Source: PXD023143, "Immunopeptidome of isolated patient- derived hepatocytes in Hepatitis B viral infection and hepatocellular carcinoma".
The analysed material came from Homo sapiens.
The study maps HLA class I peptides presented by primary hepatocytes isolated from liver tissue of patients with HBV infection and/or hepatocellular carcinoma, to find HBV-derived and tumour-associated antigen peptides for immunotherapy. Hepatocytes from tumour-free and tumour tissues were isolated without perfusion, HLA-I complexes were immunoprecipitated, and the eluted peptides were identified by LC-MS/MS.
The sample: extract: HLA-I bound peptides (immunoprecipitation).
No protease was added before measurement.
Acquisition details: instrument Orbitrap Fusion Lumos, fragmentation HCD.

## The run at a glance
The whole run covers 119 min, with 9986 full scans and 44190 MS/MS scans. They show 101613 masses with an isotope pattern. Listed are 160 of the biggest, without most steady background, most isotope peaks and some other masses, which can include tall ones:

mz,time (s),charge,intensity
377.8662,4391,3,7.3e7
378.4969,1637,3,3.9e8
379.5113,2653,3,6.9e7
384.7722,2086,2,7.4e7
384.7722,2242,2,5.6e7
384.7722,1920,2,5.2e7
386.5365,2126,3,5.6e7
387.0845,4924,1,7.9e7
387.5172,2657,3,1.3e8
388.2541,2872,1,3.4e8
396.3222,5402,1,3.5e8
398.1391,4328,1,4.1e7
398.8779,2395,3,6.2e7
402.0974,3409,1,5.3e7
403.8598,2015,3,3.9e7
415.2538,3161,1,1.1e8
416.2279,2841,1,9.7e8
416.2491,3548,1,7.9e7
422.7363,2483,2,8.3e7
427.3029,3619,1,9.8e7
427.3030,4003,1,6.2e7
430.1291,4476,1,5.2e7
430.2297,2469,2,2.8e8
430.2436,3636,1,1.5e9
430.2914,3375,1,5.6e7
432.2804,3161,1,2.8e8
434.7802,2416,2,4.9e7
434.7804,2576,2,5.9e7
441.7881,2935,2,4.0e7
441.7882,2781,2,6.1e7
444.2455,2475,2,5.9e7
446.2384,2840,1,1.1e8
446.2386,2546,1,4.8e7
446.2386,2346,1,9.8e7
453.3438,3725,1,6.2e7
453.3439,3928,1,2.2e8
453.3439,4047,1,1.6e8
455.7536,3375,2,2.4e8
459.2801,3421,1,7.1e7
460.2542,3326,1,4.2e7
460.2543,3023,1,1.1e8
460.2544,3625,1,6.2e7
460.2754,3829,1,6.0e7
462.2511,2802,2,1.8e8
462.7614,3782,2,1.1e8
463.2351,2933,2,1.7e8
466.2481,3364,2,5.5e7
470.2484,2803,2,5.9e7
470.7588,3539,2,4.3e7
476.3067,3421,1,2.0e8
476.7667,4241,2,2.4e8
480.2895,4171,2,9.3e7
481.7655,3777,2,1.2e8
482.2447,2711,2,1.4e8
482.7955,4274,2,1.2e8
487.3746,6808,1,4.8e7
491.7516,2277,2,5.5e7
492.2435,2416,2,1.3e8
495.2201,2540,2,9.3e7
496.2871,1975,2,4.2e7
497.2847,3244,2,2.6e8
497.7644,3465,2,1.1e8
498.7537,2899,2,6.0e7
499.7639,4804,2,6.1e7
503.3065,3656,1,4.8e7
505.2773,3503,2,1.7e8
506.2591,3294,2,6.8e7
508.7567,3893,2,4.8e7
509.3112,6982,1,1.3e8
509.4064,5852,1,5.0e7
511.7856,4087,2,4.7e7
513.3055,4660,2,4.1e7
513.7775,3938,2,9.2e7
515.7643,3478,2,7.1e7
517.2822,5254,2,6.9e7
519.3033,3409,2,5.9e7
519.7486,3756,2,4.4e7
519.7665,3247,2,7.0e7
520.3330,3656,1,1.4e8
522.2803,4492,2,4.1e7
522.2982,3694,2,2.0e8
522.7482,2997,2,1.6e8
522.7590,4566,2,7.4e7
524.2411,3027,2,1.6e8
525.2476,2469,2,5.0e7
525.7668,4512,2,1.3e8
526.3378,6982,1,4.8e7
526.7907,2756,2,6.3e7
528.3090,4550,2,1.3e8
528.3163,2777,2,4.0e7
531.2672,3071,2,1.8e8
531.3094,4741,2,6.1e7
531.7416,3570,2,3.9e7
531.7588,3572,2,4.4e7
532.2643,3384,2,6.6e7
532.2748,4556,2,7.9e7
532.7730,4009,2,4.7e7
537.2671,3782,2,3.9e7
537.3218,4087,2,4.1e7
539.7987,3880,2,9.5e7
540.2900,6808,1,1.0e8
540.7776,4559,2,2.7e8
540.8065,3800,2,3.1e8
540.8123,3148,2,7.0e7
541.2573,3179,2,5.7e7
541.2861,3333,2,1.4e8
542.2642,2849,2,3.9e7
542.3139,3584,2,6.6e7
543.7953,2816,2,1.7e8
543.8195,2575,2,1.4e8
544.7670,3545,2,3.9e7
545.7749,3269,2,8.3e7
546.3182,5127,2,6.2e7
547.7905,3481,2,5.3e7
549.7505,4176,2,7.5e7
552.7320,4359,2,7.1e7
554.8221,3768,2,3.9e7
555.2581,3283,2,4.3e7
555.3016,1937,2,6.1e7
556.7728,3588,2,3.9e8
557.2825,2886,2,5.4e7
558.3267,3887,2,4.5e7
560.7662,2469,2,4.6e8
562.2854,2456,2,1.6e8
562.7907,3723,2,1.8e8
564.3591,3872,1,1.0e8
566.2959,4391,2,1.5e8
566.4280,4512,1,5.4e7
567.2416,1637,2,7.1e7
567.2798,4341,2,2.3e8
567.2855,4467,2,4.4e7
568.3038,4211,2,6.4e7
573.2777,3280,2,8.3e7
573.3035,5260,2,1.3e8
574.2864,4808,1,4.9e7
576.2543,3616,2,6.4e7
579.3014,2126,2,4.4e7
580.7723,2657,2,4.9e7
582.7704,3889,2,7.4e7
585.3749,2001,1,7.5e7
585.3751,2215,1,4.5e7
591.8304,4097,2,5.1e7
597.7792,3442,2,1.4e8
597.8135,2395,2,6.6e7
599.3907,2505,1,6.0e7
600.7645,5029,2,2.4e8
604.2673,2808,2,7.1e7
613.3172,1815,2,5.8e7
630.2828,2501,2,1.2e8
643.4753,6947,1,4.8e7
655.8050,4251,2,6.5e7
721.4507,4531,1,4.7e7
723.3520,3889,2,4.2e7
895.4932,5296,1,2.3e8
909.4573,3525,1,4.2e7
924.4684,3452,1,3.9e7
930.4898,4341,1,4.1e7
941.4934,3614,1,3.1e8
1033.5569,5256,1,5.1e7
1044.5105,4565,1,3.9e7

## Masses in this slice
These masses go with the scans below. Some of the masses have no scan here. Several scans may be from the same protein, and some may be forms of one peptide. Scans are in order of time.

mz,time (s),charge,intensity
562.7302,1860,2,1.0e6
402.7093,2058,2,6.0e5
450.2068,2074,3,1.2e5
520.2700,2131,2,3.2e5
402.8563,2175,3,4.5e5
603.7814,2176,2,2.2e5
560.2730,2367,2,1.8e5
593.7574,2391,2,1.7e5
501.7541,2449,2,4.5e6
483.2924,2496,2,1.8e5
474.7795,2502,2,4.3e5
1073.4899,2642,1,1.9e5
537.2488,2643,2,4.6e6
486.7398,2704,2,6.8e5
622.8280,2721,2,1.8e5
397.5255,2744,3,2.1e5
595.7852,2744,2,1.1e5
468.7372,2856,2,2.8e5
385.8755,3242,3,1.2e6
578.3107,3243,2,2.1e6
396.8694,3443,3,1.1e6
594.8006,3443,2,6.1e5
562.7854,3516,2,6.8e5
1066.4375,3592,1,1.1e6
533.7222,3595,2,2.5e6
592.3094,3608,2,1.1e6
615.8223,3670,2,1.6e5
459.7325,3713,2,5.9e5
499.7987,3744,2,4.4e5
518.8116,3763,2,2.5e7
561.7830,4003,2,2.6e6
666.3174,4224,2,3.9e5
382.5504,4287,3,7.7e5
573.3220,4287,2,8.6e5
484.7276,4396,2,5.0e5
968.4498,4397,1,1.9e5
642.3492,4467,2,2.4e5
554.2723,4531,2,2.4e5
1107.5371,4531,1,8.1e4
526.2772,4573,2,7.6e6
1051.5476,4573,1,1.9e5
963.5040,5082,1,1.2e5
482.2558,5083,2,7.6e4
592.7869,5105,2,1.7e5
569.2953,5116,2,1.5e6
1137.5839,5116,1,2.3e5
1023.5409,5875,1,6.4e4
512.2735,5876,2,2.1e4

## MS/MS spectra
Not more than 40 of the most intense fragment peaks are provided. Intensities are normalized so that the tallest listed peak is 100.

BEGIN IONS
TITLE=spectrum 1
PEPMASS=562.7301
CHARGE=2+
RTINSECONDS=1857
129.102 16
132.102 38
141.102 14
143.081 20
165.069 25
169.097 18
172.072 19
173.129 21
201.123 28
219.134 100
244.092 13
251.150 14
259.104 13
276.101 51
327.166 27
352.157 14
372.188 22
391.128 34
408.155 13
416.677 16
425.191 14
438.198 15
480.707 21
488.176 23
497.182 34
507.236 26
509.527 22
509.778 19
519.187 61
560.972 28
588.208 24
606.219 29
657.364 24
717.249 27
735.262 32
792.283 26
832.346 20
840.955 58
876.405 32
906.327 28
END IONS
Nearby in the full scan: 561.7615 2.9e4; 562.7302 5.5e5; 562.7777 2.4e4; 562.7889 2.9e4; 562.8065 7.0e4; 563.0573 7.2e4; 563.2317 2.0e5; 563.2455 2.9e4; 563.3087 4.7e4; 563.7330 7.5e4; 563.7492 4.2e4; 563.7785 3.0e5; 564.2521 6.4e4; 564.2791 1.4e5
Peak assignments:
132.102 y1
172.072 int GN
201.123 y2-H2O
219.134 y2
244.092 int QD
259.104 int GNS
276.101 b2
372.188 y4-H2O
391.128 b3
519.187 b4
588.208 b5-H2O
606.219 b5
717.249 b6-H2O
735.262 b6
792.283 b7
906.327 b8
First choice: M[+15.9949]QDQSEGNSL (99%)
Source protein: Golgin subfamily A member 5 (GOLGA5, Q8TBA6)

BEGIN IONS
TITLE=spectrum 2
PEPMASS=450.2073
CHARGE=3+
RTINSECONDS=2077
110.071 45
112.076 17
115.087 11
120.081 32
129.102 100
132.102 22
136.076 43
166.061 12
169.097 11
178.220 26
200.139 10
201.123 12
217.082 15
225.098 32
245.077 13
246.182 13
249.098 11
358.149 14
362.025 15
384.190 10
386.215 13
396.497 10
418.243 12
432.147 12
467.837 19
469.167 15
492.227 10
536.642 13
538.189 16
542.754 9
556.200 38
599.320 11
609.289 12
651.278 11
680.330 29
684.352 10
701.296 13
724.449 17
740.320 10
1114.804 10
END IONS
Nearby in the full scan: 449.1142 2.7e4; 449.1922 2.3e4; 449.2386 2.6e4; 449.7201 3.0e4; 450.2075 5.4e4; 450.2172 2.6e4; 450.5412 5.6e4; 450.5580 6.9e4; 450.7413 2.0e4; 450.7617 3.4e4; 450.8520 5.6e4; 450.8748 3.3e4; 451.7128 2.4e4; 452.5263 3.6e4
Peak assignments:
110.071 imm(H)
132.102 y1
201.123 y2-H2O
225.098 b2
469.167 b4
492.227 b9²⁺
538.189 b5-H2O
556.200 b5
609.289 y5
651.278 b6-H2O
680.330 y6
740.320 b7
First choice: SHDESIAKDM[+15.9949]SL (99%)
Source protein: Histone acetyltransferase KAT7 (KAT7, O95251)

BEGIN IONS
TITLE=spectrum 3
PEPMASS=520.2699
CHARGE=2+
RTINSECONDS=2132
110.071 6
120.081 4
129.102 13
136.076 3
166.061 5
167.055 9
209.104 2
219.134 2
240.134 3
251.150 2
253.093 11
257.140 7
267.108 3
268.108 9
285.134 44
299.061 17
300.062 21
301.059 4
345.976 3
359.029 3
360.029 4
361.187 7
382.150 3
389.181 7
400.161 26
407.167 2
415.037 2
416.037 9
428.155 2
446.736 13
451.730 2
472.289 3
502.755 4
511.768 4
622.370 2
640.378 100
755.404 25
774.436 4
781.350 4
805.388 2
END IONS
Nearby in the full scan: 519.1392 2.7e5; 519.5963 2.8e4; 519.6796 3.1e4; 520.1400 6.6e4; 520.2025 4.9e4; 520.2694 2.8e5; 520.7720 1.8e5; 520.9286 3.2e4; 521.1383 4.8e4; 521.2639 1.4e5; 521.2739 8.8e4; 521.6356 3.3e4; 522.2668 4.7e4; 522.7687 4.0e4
Peak assignments:
110.071 imm(H)
120.081 imm(F)
219.134 y2
253.093 int HD
257.140 a2
285.134 b2
382.150 b3-H2O
400.161 b3
446.736 y8²⁺
472.289 y4
622.370 y6-H2O
640.378 y6
755.404 y7
First choice: FHDPAPRTV (99%)
Source protein: Vinexin (SORBS3, O60504)

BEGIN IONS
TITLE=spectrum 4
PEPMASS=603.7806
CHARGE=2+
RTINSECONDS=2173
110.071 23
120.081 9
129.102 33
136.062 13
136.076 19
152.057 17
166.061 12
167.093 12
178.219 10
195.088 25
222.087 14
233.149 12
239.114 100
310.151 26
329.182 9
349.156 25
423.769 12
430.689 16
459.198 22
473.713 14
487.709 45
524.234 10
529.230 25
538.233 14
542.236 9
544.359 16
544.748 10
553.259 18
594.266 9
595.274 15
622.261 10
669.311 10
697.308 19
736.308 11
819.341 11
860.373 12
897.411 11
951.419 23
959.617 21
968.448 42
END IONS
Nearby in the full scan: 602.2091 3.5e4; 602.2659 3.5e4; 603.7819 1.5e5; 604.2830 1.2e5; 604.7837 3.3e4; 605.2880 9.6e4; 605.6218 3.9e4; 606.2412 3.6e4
Peak assignments:
110.071 imm(H)
136.076 imm(Y)
233.149 y2
239.114 b2
310.151 b3
329.182 y3-H2O
349.156 b6²⁺
430.689 b7²⁺
459.198 int HASY
487.709 b8²⁺
529.230 b9-H2O²⁺
538.233 b9²⁺
542.236 b5-H2O
544.748 y9-NH3²⁺
553.259 y9²⁺
595.274 precursor-NH3²⁺
669.311 a6
697.308 b6
860.373 b7
897.411 y7
951.419 y8-NH3
968.448 y8
First choice: THASYHYNTI (99%)
Source protein: Endoribonuclease Dicer (DICER1, Q9UPY3)

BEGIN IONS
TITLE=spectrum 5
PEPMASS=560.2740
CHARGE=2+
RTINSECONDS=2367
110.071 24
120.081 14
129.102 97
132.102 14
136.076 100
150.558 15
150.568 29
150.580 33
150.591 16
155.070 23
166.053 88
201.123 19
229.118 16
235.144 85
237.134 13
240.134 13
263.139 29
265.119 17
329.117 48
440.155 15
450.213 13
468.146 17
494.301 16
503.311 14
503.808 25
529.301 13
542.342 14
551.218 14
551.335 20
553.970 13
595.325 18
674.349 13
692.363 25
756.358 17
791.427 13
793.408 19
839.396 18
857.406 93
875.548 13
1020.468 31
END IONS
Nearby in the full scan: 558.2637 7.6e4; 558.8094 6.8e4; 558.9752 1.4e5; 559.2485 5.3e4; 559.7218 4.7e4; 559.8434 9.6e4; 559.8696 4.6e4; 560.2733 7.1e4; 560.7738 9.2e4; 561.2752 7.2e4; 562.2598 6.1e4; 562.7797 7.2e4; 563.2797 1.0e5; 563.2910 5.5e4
Peak assignments:
136.076 imm(Y)
166.053 y1
235.144 a2
263.139 b2
265.119 y2-CH4SO
329.117 y2
692.363 y6-CH4SO
756.358 y6
791.427 b7
793.408 y7-CH4SO
839.396 y7-H2O
857.406 y7
1020.468 y8
First choice: VYTKVAEYM[+15.9949] (99%)
Source protein: Plasma kallikrein (KLKB1, P03952)

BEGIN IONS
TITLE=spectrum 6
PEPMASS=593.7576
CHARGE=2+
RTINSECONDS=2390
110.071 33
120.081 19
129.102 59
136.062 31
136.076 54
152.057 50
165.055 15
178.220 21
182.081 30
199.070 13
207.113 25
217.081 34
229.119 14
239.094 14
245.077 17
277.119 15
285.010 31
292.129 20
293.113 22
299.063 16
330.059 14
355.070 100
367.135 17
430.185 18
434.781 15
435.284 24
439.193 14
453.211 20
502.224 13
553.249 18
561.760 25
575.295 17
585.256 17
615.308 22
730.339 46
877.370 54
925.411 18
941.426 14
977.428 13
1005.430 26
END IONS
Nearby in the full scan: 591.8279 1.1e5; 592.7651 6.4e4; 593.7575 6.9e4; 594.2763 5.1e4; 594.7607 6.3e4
Peak assignments:
136.076 imm(Y)
182.081 y1
217.081 a2
245.077 b2
292.129 y2-H2O
293.113 y2-NH3
430.185 b7-H2O²⁺
439.193 b7²⁺
502.224 b4
561.760 precursor-CH4SO²⁺
615.308 b5
730.339 b6
877.370 b7
925.411 y7-NH3
941.426 b8-CH4SO
1005.430 b8
First choice: DETRIDM[+15.9949]QY (99%)
Source protein: Intermembrane lipid transfer protein VPS13B (VPS13B, Q7Z7G8)

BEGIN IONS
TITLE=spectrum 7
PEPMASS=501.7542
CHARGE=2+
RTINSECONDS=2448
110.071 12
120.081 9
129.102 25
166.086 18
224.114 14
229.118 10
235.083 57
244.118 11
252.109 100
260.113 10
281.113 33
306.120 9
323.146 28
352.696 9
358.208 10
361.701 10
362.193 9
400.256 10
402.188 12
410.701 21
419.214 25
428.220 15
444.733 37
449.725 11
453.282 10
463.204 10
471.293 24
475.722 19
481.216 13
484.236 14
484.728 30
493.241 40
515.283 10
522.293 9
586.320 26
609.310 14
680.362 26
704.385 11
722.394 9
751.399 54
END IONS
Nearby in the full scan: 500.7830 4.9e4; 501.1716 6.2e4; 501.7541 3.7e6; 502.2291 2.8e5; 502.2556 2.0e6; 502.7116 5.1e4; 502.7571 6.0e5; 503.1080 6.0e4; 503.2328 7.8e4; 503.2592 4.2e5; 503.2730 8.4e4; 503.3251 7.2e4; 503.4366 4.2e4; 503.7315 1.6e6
Peak assignments:
110.071 imm(H)
120.081 imm(F)
166.086 y1
224.114 a2
229.118 int LD
235.083 b2-NH3
252.109 b2
281.113 y2
306.120 b3-NH3
323.146 b3
352.696 b7-H2O²⁺
358.208 int ASAK
361.701 b7²⁺
400.256 int SAKL
410.701 b8-NH3²⁺
419.214 b8²⁺
444.733 y8²⁺
463.204 b5-H2O
481.216 b5
493.241 precursor-NH3²⁺
522.293 y4
609.310 b6
680.362 y6
704.385 b7-H2O
722.394 b7
751.399 y7
First choice: NHASAKLDF (99%)
Source protein: Insulin-induced gene 1 protein (INSIG1, O15503)

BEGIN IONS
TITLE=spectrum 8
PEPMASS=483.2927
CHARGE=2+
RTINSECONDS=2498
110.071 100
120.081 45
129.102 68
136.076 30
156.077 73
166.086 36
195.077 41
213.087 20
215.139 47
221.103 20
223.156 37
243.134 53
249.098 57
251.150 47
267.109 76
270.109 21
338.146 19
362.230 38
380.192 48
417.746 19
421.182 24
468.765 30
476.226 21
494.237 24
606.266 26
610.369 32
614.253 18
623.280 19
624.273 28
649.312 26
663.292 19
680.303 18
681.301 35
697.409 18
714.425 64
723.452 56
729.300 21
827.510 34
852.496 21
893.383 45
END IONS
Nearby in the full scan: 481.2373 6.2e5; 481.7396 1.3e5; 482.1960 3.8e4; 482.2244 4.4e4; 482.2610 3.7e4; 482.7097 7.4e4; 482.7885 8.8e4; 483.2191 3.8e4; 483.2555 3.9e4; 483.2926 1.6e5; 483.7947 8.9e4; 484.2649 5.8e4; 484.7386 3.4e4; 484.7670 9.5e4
Peak assignments:
110.071 imm(H)
156.077 y1
215.139 a2
243.134 b2
267.109 y2-NH3
362.230 y6²⁺
417.746 y7-H2O²⁺
610.369 y5
723.452 y6
852.496 y7
First choice: IELKVVQH (85%); or other (15%)
Source protein: Intermembrane lipid transfer protein VPS13B (VPS13B, Q7Z7G8)

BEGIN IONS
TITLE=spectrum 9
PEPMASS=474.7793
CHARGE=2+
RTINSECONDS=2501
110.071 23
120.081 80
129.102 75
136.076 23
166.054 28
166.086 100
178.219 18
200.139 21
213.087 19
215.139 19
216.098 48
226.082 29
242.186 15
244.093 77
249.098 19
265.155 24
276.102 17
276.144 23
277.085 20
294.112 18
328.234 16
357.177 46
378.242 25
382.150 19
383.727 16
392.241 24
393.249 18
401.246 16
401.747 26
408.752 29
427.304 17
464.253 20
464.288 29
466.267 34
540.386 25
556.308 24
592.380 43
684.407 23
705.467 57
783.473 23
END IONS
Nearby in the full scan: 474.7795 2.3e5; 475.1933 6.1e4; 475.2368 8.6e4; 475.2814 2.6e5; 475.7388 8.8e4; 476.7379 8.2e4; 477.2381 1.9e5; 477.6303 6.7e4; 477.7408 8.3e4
Peak assignments:
120.081 imm(F)
166.086 y1
200.139 int KA
216.098 a2
226.082 b2-H2O
242.186 int LK
244.093 b2
265.155 y2
328.234 int KAK
357.177 b3
383.727 b7-NH3²⁺
392.241 b7²⁺
393.249 y3
408.752 y7-H2O²⁺
427.304 int KAKV
464.288 y4
466.267 precursor-NH3²⁺
556.308 b5
592.380 y5
684.407 b6
705.467 y6
783.473 b7
First choice: NELKAKVF (99%)
Source protein: Rab-interacting lysosomal protein (RILP, Q96NA2)

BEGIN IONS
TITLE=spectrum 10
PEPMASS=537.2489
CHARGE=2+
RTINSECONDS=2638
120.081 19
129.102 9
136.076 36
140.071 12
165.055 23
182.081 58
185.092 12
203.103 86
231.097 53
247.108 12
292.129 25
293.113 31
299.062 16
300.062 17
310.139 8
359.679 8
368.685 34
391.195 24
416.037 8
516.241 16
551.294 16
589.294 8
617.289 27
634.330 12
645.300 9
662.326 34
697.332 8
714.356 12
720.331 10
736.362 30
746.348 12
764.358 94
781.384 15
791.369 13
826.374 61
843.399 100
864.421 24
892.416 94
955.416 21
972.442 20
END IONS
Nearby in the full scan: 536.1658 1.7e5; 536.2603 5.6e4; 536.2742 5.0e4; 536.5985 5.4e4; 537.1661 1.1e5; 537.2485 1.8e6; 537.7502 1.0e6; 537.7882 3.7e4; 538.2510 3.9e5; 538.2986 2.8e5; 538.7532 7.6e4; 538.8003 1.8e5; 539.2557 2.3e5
Peak assignments:
120.081 imm(F)
136.076 imm(Y)
182.081 y1
203.103 a2
231.097 b2
292.129 y2-H2O
293.113 y2-NH3
310.139 y2
516.241 b4
589.294 a5
617.289 b5
697.332 y5-NH3
714.356 y5
736.362 a6
746.348 b6-H2O
764.358 b6
826.374 y6-NH3
843.399 y6
864.421 a7
892.416 b7
955.416 y7-NH3
972.442 y7
First choice: TEERTFQY (99%)
Source protein: Peroxisomal carnitine O-octanoyltransferase (CROT, Q9UKG9)

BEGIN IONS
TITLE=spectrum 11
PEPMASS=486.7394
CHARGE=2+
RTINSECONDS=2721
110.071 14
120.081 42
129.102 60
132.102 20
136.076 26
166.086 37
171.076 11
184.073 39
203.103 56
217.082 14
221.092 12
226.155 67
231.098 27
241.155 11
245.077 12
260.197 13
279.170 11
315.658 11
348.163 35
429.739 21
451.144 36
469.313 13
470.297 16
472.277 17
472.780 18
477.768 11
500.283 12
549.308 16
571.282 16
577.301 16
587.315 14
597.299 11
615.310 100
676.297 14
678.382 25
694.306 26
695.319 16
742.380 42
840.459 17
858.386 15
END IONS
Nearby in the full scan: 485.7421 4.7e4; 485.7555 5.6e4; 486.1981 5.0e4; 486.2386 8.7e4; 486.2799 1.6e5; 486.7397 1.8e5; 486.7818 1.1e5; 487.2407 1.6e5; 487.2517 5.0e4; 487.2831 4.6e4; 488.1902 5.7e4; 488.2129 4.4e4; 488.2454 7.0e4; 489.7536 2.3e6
Peak assignments:
120.081 imm(F)
166.086 y1
203.103 a2
231.098 b2
279.170 y2
676.297 b6-H2O
678.382 y6-CH4SO
694.306 b6
742.380 y6
First choice: TETKSM[+15.9949]IF (90%)
Source protein: Stromal interaction molecule 2 (STIM2, Q9P246)

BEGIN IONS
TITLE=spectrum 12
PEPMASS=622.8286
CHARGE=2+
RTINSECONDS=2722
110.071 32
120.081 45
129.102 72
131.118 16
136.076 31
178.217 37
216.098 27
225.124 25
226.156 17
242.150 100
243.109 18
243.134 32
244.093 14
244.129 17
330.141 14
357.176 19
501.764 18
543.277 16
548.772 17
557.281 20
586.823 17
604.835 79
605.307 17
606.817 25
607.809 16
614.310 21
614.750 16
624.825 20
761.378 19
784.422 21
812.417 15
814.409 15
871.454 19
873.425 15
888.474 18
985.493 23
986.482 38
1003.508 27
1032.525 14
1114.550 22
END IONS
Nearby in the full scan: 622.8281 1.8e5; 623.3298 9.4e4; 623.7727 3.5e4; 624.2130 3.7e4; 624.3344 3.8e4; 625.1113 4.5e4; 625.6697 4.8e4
Peak assignments:
225.124 b2-NH3
242.150 b2
243.134 y2-NH3
330.141 int SNQ
357.176 b3
548.772 b10-NH3²⁺
557.281 b10²⁺
614.310 b5
784.422 b7
871.454 b8
888.474 y8
985.493 b9
986.482 y9-NH3
1003.508 y9
1114.550 y10-NH3
First choice: LQDKEGLSNQL (99%)
Source protein: Golgin-45 (BLZF1, Q9H2G9)

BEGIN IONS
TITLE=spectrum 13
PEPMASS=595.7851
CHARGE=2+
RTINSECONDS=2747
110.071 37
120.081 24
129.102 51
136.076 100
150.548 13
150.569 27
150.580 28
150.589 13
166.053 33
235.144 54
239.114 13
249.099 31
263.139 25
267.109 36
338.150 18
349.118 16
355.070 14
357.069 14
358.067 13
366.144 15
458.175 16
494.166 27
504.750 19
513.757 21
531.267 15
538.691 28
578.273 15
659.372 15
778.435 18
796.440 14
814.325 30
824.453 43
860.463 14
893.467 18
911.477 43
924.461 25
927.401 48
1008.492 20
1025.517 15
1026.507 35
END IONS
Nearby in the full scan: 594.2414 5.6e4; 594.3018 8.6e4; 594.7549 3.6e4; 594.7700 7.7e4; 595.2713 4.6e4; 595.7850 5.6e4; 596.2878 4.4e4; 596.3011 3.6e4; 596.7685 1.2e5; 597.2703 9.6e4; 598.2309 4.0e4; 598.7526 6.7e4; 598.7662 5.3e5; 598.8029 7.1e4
Peak assignments:
110.071 imm(H)
120.081 imm(F)
166.053 y1
239.114 a2
249.099 b2-H2O
267.109 b2
504.750 b8-NH3²⁺
531.267 y8²⁺
778.435 b6-H2O
796.440 b6
860.463 y7-CH4SO
893.467 b7-H2O
911.477 b7
924.461 y7
1008.492 b8-NH3
1025.517 b8
First choice: EHIRFIDNM[+15.9949] (99%)
Source protein: Endoribonuclease Dicer (DICER1, Q9UPY3)

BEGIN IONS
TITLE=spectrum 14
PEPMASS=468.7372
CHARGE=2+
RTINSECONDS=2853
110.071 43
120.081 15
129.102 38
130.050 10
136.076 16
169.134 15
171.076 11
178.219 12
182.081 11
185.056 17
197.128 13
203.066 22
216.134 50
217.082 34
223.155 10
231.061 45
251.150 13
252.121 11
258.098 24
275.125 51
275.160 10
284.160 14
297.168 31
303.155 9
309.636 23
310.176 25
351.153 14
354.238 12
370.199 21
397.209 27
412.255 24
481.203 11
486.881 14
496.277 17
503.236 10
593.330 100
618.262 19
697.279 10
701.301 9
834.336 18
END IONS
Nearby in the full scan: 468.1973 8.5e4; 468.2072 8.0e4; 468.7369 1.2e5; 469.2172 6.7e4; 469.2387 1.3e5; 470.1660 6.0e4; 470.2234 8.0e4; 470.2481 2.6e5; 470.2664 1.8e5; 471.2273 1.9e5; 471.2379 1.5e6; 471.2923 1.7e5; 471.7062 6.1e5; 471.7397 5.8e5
Peak assignments:
136.076 imm(Y)
182.081 y1
203.066 a2
231.061 b2
284.160 int PVS
297.168 y5²⁺
310.176 y2
397.209 y3
412.255 int PVSK
496.277 y4
593.330 y5
First choice: DDLPVSKY (99%)
Source protein: Intermembrane lipid transfer protein VPS13B (VPS13B, Q7Z7G8)

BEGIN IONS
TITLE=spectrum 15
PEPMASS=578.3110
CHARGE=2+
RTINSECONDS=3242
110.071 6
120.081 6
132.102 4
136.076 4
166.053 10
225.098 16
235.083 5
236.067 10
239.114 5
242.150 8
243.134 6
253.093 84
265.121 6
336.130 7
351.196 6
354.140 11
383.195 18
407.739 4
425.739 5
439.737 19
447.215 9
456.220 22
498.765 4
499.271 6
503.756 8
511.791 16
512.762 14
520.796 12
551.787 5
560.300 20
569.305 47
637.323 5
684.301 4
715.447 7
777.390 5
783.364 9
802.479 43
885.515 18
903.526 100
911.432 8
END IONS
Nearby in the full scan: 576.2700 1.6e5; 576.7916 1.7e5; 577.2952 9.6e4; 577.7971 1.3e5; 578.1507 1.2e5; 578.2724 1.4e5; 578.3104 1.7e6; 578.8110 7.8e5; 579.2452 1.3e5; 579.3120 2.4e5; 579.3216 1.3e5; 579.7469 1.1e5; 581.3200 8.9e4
Peak assignments:
110.071 imm(H)
132.102 y1
225.098 a2
235.083 b2-H2O
239.114 int HT
253.093 b2
336.130 b3-H2O
354.140 b3
447.215 b8-H2O²⁺
456.220 b8²⁺
503.756 b9-H2O²⁺
511.791 y9-H2O²⁺
512.762 b9²⁺
520.796 y9²⁺
569.305 precursor-H2O²⁺
684.301 b6
715.447 y6
802.479 y7
885.515 y8-H2O
903.526 y8
911.432 b8
First choice: DHTSSRLNLL (99%)
Source protein: Endoribonuclease Dicer (DICER1, Q9UPY3)

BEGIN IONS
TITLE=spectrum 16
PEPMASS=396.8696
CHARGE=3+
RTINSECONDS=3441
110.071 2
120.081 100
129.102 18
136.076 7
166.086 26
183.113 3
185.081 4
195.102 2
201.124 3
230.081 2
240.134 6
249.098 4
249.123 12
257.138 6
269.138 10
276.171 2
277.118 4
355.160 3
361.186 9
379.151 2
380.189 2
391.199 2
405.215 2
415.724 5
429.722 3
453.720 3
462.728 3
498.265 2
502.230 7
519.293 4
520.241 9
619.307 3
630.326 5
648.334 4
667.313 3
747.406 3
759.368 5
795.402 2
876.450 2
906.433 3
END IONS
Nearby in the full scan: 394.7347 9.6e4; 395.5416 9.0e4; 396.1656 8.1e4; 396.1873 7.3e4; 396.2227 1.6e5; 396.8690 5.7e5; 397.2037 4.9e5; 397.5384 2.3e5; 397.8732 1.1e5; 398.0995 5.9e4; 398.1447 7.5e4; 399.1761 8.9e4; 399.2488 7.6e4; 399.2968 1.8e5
Peak assignments:
120.081 imm(F)
166.086 y1
249.123 a2
276.171 int FK
277.118 b2
391.199 precursor-NH3³⁺
405.215 b3
453.720 b7-H2O²⁺
462.728 b7²⁺
502.230 b4-H2O
519.293 int KDFK
520.241 b4
667.313 b5
795.402 b6
906.433 b7-H2O
First choice: FEKDFKEVF (99%)
Source protein: Nuclear body protein SP140-like protein (SP140L, Q9H930)

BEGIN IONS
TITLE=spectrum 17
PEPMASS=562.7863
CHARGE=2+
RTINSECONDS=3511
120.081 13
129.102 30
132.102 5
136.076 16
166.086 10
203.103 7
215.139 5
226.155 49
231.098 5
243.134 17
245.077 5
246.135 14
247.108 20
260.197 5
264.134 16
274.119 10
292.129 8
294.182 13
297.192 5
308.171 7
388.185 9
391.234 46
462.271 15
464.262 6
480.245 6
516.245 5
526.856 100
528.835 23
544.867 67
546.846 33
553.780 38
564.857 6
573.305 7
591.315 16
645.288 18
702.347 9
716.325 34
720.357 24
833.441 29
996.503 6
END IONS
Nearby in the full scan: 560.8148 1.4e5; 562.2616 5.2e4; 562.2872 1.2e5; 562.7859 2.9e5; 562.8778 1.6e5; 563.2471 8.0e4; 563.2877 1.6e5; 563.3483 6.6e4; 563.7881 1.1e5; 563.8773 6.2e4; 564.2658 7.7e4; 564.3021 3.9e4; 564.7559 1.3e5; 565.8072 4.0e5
Peak assignments:
120.081 imm(F)
136.076 imm(Y)
166.086 y1
215.139 int LE-CO
226.155 int PK
243.134 int LE
264.134 a2
274.119 b2-H2O
292.129 b2
294.182 y2
297.192 int APK
388.185 b3-NH3
391.234 y3
462.271 y4
480.245 b8²⁺
516.245 b4-H2O
553.780 precursor-H2O²⁺
573.305 y5-H2O
591.315 y5
645.288 b5-H2O
702.347 y6-H2O
716.325 b6-H2O
720.357 y6
833.441 y7
996.503 y8
First choice: QYLEEAPKF (99%)
Source protein: Trafficking protein particle complex subunit 6A (TRAPPC6A, O75865)

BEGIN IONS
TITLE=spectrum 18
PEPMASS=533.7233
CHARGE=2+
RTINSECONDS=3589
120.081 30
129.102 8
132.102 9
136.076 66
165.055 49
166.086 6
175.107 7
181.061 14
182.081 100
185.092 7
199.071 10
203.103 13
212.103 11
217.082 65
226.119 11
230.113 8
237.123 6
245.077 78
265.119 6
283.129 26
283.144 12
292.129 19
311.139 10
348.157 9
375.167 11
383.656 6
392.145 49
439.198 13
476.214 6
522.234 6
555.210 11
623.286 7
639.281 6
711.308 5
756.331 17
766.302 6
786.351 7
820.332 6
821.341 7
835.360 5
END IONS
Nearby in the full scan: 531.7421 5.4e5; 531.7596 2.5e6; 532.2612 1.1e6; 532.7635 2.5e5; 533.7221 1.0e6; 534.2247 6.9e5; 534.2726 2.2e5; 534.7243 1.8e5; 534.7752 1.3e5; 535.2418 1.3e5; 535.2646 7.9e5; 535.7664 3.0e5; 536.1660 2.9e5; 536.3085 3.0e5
Peak assignments:
120.081 imm(F)
136.076 imm(Y)
175.107 int TT-CO
182.081 y1
185.092 int TT-H2O
203.103 int TT
212.103 int QT-H2O
217.082 a2
230.113 int QT
245.077 b2
265.119 y2-H2O
283.129 y2
283.144 int FY-CO
292.129 int YQ
311.139 int FY
392.145 b3
439.198 int FYQ
555.210 b4
766.302 b6-H2O
First choice: DEFYQTTY (99%)
Source protein: Vacuolar protein sorting-associated protein 72 homolog (VPS72, Q15906)

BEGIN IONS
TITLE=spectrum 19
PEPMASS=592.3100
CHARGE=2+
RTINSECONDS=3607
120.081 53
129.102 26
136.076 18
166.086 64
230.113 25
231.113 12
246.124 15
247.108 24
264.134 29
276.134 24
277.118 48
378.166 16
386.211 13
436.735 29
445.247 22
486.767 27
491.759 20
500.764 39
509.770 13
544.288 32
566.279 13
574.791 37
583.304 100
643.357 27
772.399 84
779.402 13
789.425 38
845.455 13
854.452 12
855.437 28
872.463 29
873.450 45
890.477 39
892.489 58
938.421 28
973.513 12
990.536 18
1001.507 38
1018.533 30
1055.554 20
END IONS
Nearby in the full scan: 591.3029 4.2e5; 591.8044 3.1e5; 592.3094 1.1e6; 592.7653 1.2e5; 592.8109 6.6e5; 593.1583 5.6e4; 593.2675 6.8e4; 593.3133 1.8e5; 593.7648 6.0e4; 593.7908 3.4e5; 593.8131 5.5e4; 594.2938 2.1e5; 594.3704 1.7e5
Peak assignments:
120.081 imm(F)
136.076 imm(Y)
166.086 y1
230.113 int TQ
264.134 a2
276.134 y2-H2O
277.118 y2-NH3
378.166 y3-NH3
386.211 b6-H2O²⁺
436.735 b7-H2O²⁺
500.764 b8-H2O²⁺
509.770 b8²⁺
544.288 b4-NH3
583.304 precursor-H2O²⁺
643.357 b5-NH3
772.399 b6-NH3
779.402 y6
789.425 b6
872.463 b7-H2O
873.450 b7-NH3
890.477 b7
892.489 y7
990.536 a8
1001.507 b8-NH3
1018.533 b8
1055.554 y8
First choice: QYLRVETQF (99%)
Source protein: Acetyl-CoA carboxylase 1 (ACACA, Q13085)

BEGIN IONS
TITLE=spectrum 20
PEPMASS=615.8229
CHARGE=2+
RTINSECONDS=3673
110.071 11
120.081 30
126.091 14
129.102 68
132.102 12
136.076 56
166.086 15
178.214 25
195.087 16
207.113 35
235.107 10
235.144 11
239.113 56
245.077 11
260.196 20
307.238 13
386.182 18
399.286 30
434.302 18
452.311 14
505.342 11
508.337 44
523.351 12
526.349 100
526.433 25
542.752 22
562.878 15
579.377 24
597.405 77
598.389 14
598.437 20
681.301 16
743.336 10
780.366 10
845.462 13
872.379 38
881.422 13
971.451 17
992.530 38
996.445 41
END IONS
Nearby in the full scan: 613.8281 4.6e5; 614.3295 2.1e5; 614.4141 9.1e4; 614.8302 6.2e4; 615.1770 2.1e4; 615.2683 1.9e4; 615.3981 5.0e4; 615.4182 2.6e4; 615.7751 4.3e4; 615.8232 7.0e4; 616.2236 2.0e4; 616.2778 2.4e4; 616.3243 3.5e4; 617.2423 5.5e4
Peak assignments:
110.071 imm(H)
120.081 imm(F)
132.102 y1
239.113 b2
260.196 y2
386.182 b3
743.336 b6
845.462 y7
872.379 b7
971.451 b8
992.530 y8
First choice: THFLDEEVKL (99%)
Source protein: Ferritin light chain (FTL, P02792)

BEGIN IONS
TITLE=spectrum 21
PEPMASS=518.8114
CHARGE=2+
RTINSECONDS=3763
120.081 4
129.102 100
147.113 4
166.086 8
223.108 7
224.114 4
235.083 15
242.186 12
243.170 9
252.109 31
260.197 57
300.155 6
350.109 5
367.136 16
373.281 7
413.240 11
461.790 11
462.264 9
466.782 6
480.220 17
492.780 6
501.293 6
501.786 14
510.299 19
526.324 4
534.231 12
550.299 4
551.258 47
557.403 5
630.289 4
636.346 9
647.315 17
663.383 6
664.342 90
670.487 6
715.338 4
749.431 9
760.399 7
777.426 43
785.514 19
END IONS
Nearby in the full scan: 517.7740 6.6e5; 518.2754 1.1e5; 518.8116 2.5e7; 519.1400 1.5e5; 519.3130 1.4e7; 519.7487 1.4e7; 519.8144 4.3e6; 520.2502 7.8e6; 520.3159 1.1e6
Peak assignments:
224.114 a2
235.083 b2-NH3
242.186 y2-H2O
243.170 y2-NH3
252.109 b2
260.197 y2
300.155 int DIA
350.109 b3-NH3
367.136 b3
373.281 y3
413.240 int DIAL
461.790 y8²⁺
480.220 b4
510.299 precursor-NH3²⁺
534.231 b5-NH3
551.258 b5
557.403 y5
636.346 a6
647.315 b6-NH3
664.342 b6
670.487 y6
749.431 a7
760.399 b7-NH3
777.426 b7
785.514 y7
First choice: NHDIALIKL (99%)
Source protein: Plasma kallikrein (KLKB1, P03952)

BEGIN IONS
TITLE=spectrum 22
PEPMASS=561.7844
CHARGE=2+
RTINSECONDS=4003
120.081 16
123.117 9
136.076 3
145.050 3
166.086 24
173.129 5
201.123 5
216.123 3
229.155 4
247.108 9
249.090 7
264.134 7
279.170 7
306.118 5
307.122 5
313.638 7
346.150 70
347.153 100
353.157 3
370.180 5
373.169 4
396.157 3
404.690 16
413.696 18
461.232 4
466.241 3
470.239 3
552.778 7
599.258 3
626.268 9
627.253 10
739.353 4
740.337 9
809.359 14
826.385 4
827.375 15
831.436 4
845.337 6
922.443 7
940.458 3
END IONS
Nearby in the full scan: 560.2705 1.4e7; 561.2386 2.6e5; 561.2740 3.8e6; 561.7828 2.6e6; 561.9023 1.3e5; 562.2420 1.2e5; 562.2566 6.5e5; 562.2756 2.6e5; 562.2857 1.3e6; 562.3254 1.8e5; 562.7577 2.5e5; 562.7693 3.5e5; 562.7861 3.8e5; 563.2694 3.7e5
Peak assignments:
120.081 imm(F)
136.076 imm(Y)
166.086 y1
264.134 a2
279.170 y2
313.638 b5-H2O²⁺
353.157 int SQH
370.180 b6-H2O²⁺
413.696 b7-H2O²⁺
466.241 int SQHI
470.239 b8-H2O²⁺
552.778 precursor-H2O²⁺
626.268 b5-H2O
627.253 b5-NH3
739.353 b6-H2O
740.337 b6-NH3
826.385 b7-H2O
827.375 b7-NH3
831.436 y7
940.458 b8-NH3
First choice: QYSQHISLF (90%)
Source protein: Nostrin (NOSTRIN, Q8IVI9)

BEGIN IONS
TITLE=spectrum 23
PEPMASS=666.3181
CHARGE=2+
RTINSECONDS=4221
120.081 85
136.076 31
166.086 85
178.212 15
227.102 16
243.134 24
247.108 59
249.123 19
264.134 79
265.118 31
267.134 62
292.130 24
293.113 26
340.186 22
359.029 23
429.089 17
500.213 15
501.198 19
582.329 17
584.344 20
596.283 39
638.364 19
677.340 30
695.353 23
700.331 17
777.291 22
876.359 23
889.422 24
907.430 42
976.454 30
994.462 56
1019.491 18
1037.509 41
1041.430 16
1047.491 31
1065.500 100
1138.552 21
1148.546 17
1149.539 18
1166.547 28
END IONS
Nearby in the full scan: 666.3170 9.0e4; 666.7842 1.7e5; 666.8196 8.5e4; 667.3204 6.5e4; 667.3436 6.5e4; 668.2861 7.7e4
Peak assignments:
120.081 imm(F)
136.076 imm(Y)
166.086 y1
249.123 y2-H2O
265.118 a2
267.134 y2
293.113 b2
596.283 b4
677.340 b5-H2O
695.353 b5
889.422 b7-H2O
907.430 b7
976.454 b8-H2O
994.462 b8
1037.509 a9
1047.491 b9-H2O
1065.500 b9
1138.552 a10
1148.546 b10-H2O
1166.547 b10
First choice: EYFRVPDSATF (99%)
Source protein: Intermembrane lipid transfer protein VPS13B (VPS13B, Q7Z7G8)

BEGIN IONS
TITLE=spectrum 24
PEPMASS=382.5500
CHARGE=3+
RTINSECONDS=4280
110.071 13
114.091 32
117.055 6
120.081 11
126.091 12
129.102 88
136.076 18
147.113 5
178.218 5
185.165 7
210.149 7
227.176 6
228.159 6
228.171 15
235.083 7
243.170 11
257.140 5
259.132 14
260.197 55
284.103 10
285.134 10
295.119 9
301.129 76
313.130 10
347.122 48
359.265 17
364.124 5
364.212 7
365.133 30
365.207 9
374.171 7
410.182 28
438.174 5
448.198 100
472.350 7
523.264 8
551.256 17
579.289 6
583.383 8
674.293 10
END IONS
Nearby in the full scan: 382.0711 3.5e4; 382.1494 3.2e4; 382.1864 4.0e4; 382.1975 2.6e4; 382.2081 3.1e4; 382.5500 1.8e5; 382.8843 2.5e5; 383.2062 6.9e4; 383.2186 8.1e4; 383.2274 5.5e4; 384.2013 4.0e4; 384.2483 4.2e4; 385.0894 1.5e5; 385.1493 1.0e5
Peak assignments:
110.071 imm(H)
114.091 y1-H2O
120.081 imm(F)
136.076 imm(Y)
228.171 int VK
243.170 y2-NH3
257.140 int HF-CO
260.197 y2
285.134 int HF
301.129 b2
359.265 y3
374.171 int FPE
448.198 b3
472.350 y4
583.383 y5-H2O
674.293 b5
First choice: YHFPELVKI (99%)
Source protein: Nucleolar protein 56 (NOP56, O00567)

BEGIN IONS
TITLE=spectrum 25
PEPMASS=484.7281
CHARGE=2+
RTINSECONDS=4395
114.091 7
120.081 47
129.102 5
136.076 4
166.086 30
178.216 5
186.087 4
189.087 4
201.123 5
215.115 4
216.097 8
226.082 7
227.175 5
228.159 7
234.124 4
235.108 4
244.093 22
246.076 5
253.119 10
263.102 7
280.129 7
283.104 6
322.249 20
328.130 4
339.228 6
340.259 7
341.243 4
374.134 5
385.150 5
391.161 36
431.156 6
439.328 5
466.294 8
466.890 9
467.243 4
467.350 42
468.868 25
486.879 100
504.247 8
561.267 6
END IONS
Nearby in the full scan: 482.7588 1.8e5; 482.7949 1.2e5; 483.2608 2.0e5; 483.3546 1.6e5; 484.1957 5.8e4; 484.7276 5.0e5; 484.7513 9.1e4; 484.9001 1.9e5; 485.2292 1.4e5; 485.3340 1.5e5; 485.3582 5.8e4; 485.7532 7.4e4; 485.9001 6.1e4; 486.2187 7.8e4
Peak assignments:
120.081 imm(F)
166.086 y1
216.097 a2
226.082 b2-H2O
244.093 b2
263.102 y2-NH3
280.129 y2
374.134 b3-NH3
391.161 b3
504.247 b4
561.267 b5
First choice: NEFLGQNF (99%)
Source protein: Broad substrate specificity ATP-binding cassette transporter ABCG2 (ABCG2, Q9UNQ0)

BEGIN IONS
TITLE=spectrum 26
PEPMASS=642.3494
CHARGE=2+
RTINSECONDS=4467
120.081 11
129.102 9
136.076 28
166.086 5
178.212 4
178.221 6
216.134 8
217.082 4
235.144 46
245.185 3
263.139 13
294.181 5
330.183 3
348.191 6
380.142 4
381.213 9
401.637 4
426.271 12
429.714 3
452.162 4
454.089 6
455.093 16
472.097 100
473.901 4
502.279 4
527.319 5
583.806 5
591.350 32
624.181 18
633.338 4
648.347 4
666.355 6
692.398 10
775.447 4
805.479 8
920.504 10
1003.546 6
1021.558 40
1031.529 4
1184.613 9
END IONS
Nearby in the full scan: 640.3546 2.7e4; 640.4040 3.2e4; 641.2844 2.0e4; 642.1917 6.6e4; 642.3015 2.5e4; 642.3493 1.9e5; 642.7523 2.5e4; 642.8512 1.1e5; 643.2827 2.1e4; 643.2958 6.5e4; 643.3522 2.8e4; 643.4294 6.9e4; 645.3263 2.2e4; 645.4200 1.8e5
Peak assignments:
120.081 imm(F)
136.076 imm(Y)
166.086 y1
216.134 int SK
217.082 int TD
235.144 a2
263.139 b2
294.181 y2
380.142 int YTD
381.213 y3
426.271 int PLSK
502.279 y9-H2O²⁺
583.806 y10-H2O²⁺
591.350 y5
633.338 precursor-H2O²⁺
692.398 y6
805.479 y7
920.504 y8
1003.546 y9-H2O
1021.558 y9
1184.613 y10
First choice: VYTDLTPLSKF (99%)
Source protein: Endoribonuclease Dicer (DICER1, Q9UPY3)

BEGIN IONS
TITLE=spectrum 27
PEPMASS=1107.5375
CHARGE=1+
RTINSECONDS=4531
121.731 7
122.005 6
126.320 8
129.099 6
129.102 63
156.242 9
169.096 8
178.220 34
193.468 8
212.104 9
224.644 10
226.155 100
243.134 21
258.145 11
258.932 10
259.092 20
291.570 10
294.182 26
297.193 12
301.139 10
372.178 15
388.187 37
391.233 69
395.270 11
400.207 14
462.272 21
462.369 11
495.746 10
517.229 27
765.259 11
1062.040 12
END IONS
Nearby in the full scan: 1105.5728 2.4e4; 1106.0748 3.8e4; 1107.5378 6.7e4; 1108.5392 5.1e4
Compared with scan 17, this peptide measures about 17.03 Da lighter. Recurring here: scan 17's y2, y3 and y4.
Peak assignments:
294.182 y2
297.193 int APK
372.178 int LEE
388.187 b3
391.233 y3
462.272 y4
517.229 b4
First choice: [-17.0265]-QYLEEAPKF (99%)
Source protein: Trafficking protein particle complex subunit 6A (TRAPPC6A, O75865)

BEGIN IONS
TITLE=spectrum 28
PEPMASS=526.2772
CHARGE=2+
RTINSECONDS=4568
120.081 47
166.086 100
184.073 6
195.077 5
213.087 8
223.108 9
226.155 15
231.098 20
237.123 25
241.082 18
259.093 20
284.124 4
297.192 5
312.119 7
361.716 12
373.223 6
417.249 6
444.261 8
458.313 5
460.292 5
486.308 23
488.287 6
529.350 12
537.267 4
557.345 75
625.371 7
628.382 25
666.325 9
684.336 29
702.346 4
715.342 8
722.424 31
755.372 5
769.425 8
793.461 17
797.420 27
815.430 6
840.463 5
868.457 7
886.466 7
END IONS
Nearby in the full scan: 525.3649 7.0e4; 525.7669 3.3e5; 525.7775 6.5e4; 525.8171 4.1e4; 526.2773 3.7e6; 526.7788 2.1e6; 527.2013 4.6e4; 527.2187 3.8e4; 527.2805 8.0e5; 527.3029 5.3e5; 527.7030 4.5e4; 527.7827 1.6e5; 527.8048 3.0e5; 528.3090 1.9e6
Peak assignments:
120.081 imm(F)
166.086 y1
226.155 int PK
231.098 a2
237.123 y2
241.082 b2-H2O
259.093 b2
297.192 int APK
312.119 b3-H2O
361.716 y6²⁺
373.223 int PKF
444.261 int APKF
460.292 int KFLA
486.308 int PKFL
537.267 b5-H2O
557.345 int PKFLA
625.371 y5
684.336 b6-H2O
702.346 b6
722.424 y6
793.461 y7
797.420 b7-H2O
815.430 b7
868.457 b8-H2O
886.466 b8
First choice: EEAPKFLAF (99%)
Source protein: Trafficking protein particle complex subunit 6A (TRAPPC6A, O75865)

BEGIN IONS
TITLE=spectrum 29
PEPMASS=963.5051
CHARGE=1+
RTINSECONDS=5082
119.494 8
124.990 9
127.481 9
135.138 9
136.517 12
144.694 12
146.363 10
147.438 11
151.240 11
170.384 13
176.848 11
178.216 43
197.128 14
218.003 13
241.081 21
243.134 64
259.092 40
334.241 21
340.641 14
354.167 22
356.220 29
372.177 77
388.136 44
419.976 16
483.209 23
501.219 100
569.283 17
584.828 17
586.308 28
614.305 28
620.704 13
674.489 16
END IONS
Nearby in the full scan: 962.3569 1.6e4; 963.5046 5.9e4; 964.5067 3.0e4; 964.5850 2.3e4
Peak assignments:
243.134 b2
356.220 int EII
372.177 b3
388.136 int EEE
483.209 b4-H2O
501.219 b4
586.308 a5
614.305 b5
First choice: LEEEIIAF (90%)
Source protein: Septin-10 (SEPTIN10, Q9P0V9)

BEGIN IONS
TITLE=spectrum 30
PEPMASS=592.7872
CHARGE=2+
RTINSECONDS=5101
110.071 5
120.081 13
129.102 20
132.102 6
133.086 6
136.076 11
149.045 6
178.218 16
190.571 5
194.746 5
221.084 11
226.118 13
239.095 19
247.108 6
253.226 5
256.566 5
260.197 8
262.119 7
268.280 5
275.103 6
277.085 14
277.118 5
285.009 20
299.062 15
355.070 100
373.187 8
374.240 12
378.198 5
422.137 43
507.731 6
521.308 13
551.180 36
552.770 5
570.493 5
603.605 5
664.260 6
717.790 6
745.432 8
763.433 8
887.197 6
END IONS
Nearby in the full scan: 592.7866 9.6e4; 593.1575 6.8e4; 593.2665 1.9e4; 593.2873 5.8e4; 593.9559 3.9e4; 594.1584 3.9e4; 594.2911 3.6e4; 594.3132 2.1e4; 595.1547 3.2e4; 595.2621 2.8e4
Peak assignments:
120.081 imm(F)
132.102 y1
136.076 imm(Y)
247.108 a2
260.197 y2
275.103 b2
374.240 y3
422.137 b3
521.308 y4
551.180 b4
664.260 b5
763.433 y6
First choice: [-17.0265]-QYM[+15.9949]ELFNKI (99%)
Source protein: Mediator of RNA polymerase II transcription subunit 20 (MED20, Q9H944)

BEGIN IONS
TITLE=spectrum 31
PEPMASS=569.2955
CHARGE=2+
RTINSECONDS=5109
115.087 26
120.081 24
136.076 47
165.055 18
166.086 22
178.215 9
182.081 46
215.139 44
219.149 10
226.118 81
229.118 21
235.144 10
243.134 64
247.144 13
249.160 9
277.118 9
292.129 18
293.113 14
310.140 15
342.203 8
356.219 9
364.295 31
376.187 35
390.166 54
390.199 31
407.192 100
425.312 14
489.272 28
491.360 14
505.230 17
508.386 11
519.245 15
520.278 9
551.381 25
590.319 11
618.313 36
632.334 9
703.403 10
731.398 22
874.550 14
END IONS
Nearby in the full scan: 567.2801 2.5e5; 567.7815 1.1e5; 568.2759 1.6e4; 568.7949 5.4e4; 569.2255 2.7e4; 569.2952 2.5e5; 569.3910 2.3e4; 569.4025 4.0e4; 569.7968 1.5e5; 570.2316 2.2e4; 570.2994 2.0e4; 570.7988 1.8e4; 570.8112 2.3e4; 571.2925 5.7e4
Peak assignments:
120.081 imm(F)
136.076 imm(Y)
182.081 y1
215.139 a2
219.149 int FV-CO
226.118 int PQ
229.118 int VE
243.134 b2
247.144 int FV
277.118 int EF
292.129 y2-H2O
293.113 y2-NH3
310.140 y2
342.203 int VEL
376.187 int EFV
390.166 y3-NH3
390.199 b3
407.192 y3
489.272 b4
505.230 int EFVE
520.278 y4
590.319 a5
618.313 b5
703.403 a6
731.398 b6
First choice: IEFVELPQY (99%)
Source protein: Stromal interaction molecule 2 (STIM2, Q9P246)

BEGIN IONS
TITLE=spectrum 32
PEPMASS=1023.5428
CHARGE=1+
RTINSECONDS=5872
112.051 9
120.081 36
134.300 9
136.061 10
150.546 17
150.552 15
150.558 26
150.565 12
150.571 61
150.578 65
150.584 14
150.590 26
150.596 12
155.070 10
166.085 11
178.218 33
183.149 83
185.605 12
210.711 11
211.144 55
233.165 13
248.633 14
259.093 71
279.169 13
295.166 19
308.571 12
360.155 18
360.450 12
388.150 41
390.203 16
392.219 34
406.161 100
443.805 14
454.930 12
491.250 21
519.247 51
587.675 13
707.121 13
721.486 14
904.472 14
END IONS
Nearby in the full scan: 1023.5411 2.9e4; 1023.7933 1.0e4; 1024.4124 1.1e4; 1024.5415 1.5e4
Peak assignments:
120.081 imm(F)
259.093 b2
295.166 y2
390.203 int EFL
392.219 y3
406.161 b3
491.250 a4
519.247 b4
First choice: EEFLIPIY (90%)
Source protein: Acetyl-CoA carboxylase 1 (ACACA, Q13085)

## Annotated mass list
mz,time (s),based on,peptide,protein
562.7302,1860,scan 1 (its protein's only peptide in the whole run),M[+15.9949]QDQSEGNSL,GOLGA5 (rests on one peptide)
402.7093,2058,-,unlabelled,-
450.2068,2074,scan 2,SHDESIAKDM[+15.9949]SL,KAT7
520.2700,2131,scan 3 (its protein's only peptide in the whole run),FHDPAPRTV,SORBS3 (rests on one peptide)
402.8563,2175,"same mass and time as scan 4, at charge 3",THASYHYNTI,DICER1
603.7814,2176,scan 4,THASYHYNTI,DICER1
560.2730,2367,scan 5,VYTKVAEYM[+15.9949],KLKB1
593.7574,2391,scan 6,DETRIDM[+15.9949]QY,VPS13B
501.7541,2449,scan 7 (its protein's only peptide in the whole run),NHASAKLDF,INSIG1 (rests on one peptide)
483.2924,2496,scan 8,IELKVVQH,VPS13B
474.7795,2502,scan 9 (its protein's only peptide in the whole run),NELKAKVF,RILP (rests on one peptide)
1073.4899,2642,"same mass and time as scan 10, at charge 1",TEERTFQY,CROT
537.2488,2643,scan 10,TEERTFQY,CROT
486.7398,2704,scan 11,TETKSM[+15.9949]IF,STIM2
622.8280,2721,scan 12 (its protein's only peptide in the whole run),LQDKEGLSNQL,BLZF1 (rests on one peptide)
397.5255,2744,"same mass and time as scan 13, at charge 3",EHIRFIDNM[+15.9949],DICER1
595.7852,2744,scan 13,EHIRFIDNM[+15.9949],DICER1
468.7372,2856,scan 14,DDLPVSKY,VPS13B
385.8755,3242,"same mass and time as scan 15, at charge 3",DHTSSRLNLL,DICER1
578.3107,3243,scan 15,DHTSSRLNLL,DICER1
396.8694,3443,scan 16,FEKDFKEVF,SP140L
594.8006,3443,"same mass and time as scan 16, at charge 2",FEKDFKEVF,SP140L
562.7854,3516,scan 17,QYLEEAPKF,TRAPPC6A
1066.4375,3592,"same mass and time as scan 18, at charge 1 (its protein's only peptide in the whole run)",DEFYQTTY,VPS72 (rests on one peptide)
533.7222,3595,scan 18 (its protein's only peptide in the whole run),DEFYQTTY,VPS72 (rests on one peptide)
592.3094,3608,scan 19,QYLRVETQF,ACACA
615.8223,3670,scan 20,THFLDEEVKL,FTL
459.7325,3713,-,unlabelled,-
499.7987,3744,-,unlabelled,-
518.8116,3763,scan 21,NHDIALIKL,KLKB1
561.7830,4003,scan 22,QYSQHISLF,NOSTRIN
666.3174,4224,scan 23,EYFRVPDSATF,VPS13B
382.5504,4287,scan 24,YHFPELVKI,NOP56
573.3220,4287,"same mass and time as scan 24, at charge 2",YHFPELVKI,NOP56
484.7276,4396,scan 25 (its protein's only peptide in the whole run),NEFLGQNF,ABCG2 (rests on one peptide)
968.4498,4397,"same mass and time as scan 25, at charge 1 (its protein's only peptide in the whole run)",NEFLGQNF,ABCG2 (rests on one peptide)
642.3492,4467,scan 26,VYTDLTPLSKF,DICER1
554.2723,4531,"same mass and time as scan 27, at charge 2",[-17.0265]-QYLEEAPKF,TRAPPC6A
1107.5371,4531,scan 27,[-17.0265]-QYLEEAPKF,TRAPPC6A
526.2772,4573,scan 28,EEAPKFLAF,TRAPPC6A
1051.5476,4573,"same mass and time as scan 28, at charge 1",EEAPKFLAF,TRAPPC6A
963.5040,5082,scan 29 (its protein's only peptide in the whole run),LEEEIIAF,SEPTIN10 (rests on one peptide)
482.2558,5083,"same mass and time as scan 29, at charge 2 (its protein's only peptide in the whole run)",LEEEIIAF,SEPTIN10 (rests on one peptide)
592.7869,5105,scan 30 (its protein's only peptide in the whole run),[-17.0265]-QYM[+15.9949]ELFNKI,MED20 (rests on one peptide)
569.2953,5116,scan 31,IEFVELPQY,STIM2
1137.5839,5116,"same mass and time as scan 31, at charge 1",IEFVELPQY,STIM2
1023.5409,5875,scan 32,EEFLIPIY,ACACA
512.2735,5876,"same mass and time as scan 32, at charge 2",EEFLIPIY,ACACA

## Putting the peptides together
- Scans 4, 13, 15 and 26: 4 peptides of Endoribonuclease Dicer (DICER1, Q9UPY3). These scans cover residues 950-960, 991-1000, 1448-1456 and 1688-1697 of its 1922 residues.
- Scans 5 and 21: 2 peptides of Plasma kallikrein (KLKB1, P03952). These scans cover residues 481-489 and 610-618 of its 638 residues.
- Scans 6, 8, 14 and 23: 4 peptides of Intermembrane lipid transfer protein VPS13B (VPS13B, Q7Z7G8). These scans cover residues 316-324, 2093-2100, 2741-2748 and 3135-3145 of its 4022 residues.
- Scans 11 and 31: 2 peptides of Stromal interaction molecule 2 (STIM2, Q9P246). These scans cover residues 146-154 and 657-664 of its 746 residues.
- Scans 17, 27 and 28: 2 peptides of Trafficking protein particle complex subunit 6A (TRAPPC6A, O75865). These scans cover residues 111-122 of its 159 residues.
- Scans 19 and 32: 2 peptides of Acetyl-CoA carboxylase 1 (ACACA, Q13085). These scans cover residues 993-1001 and 2172-2179 of its 2346 residues.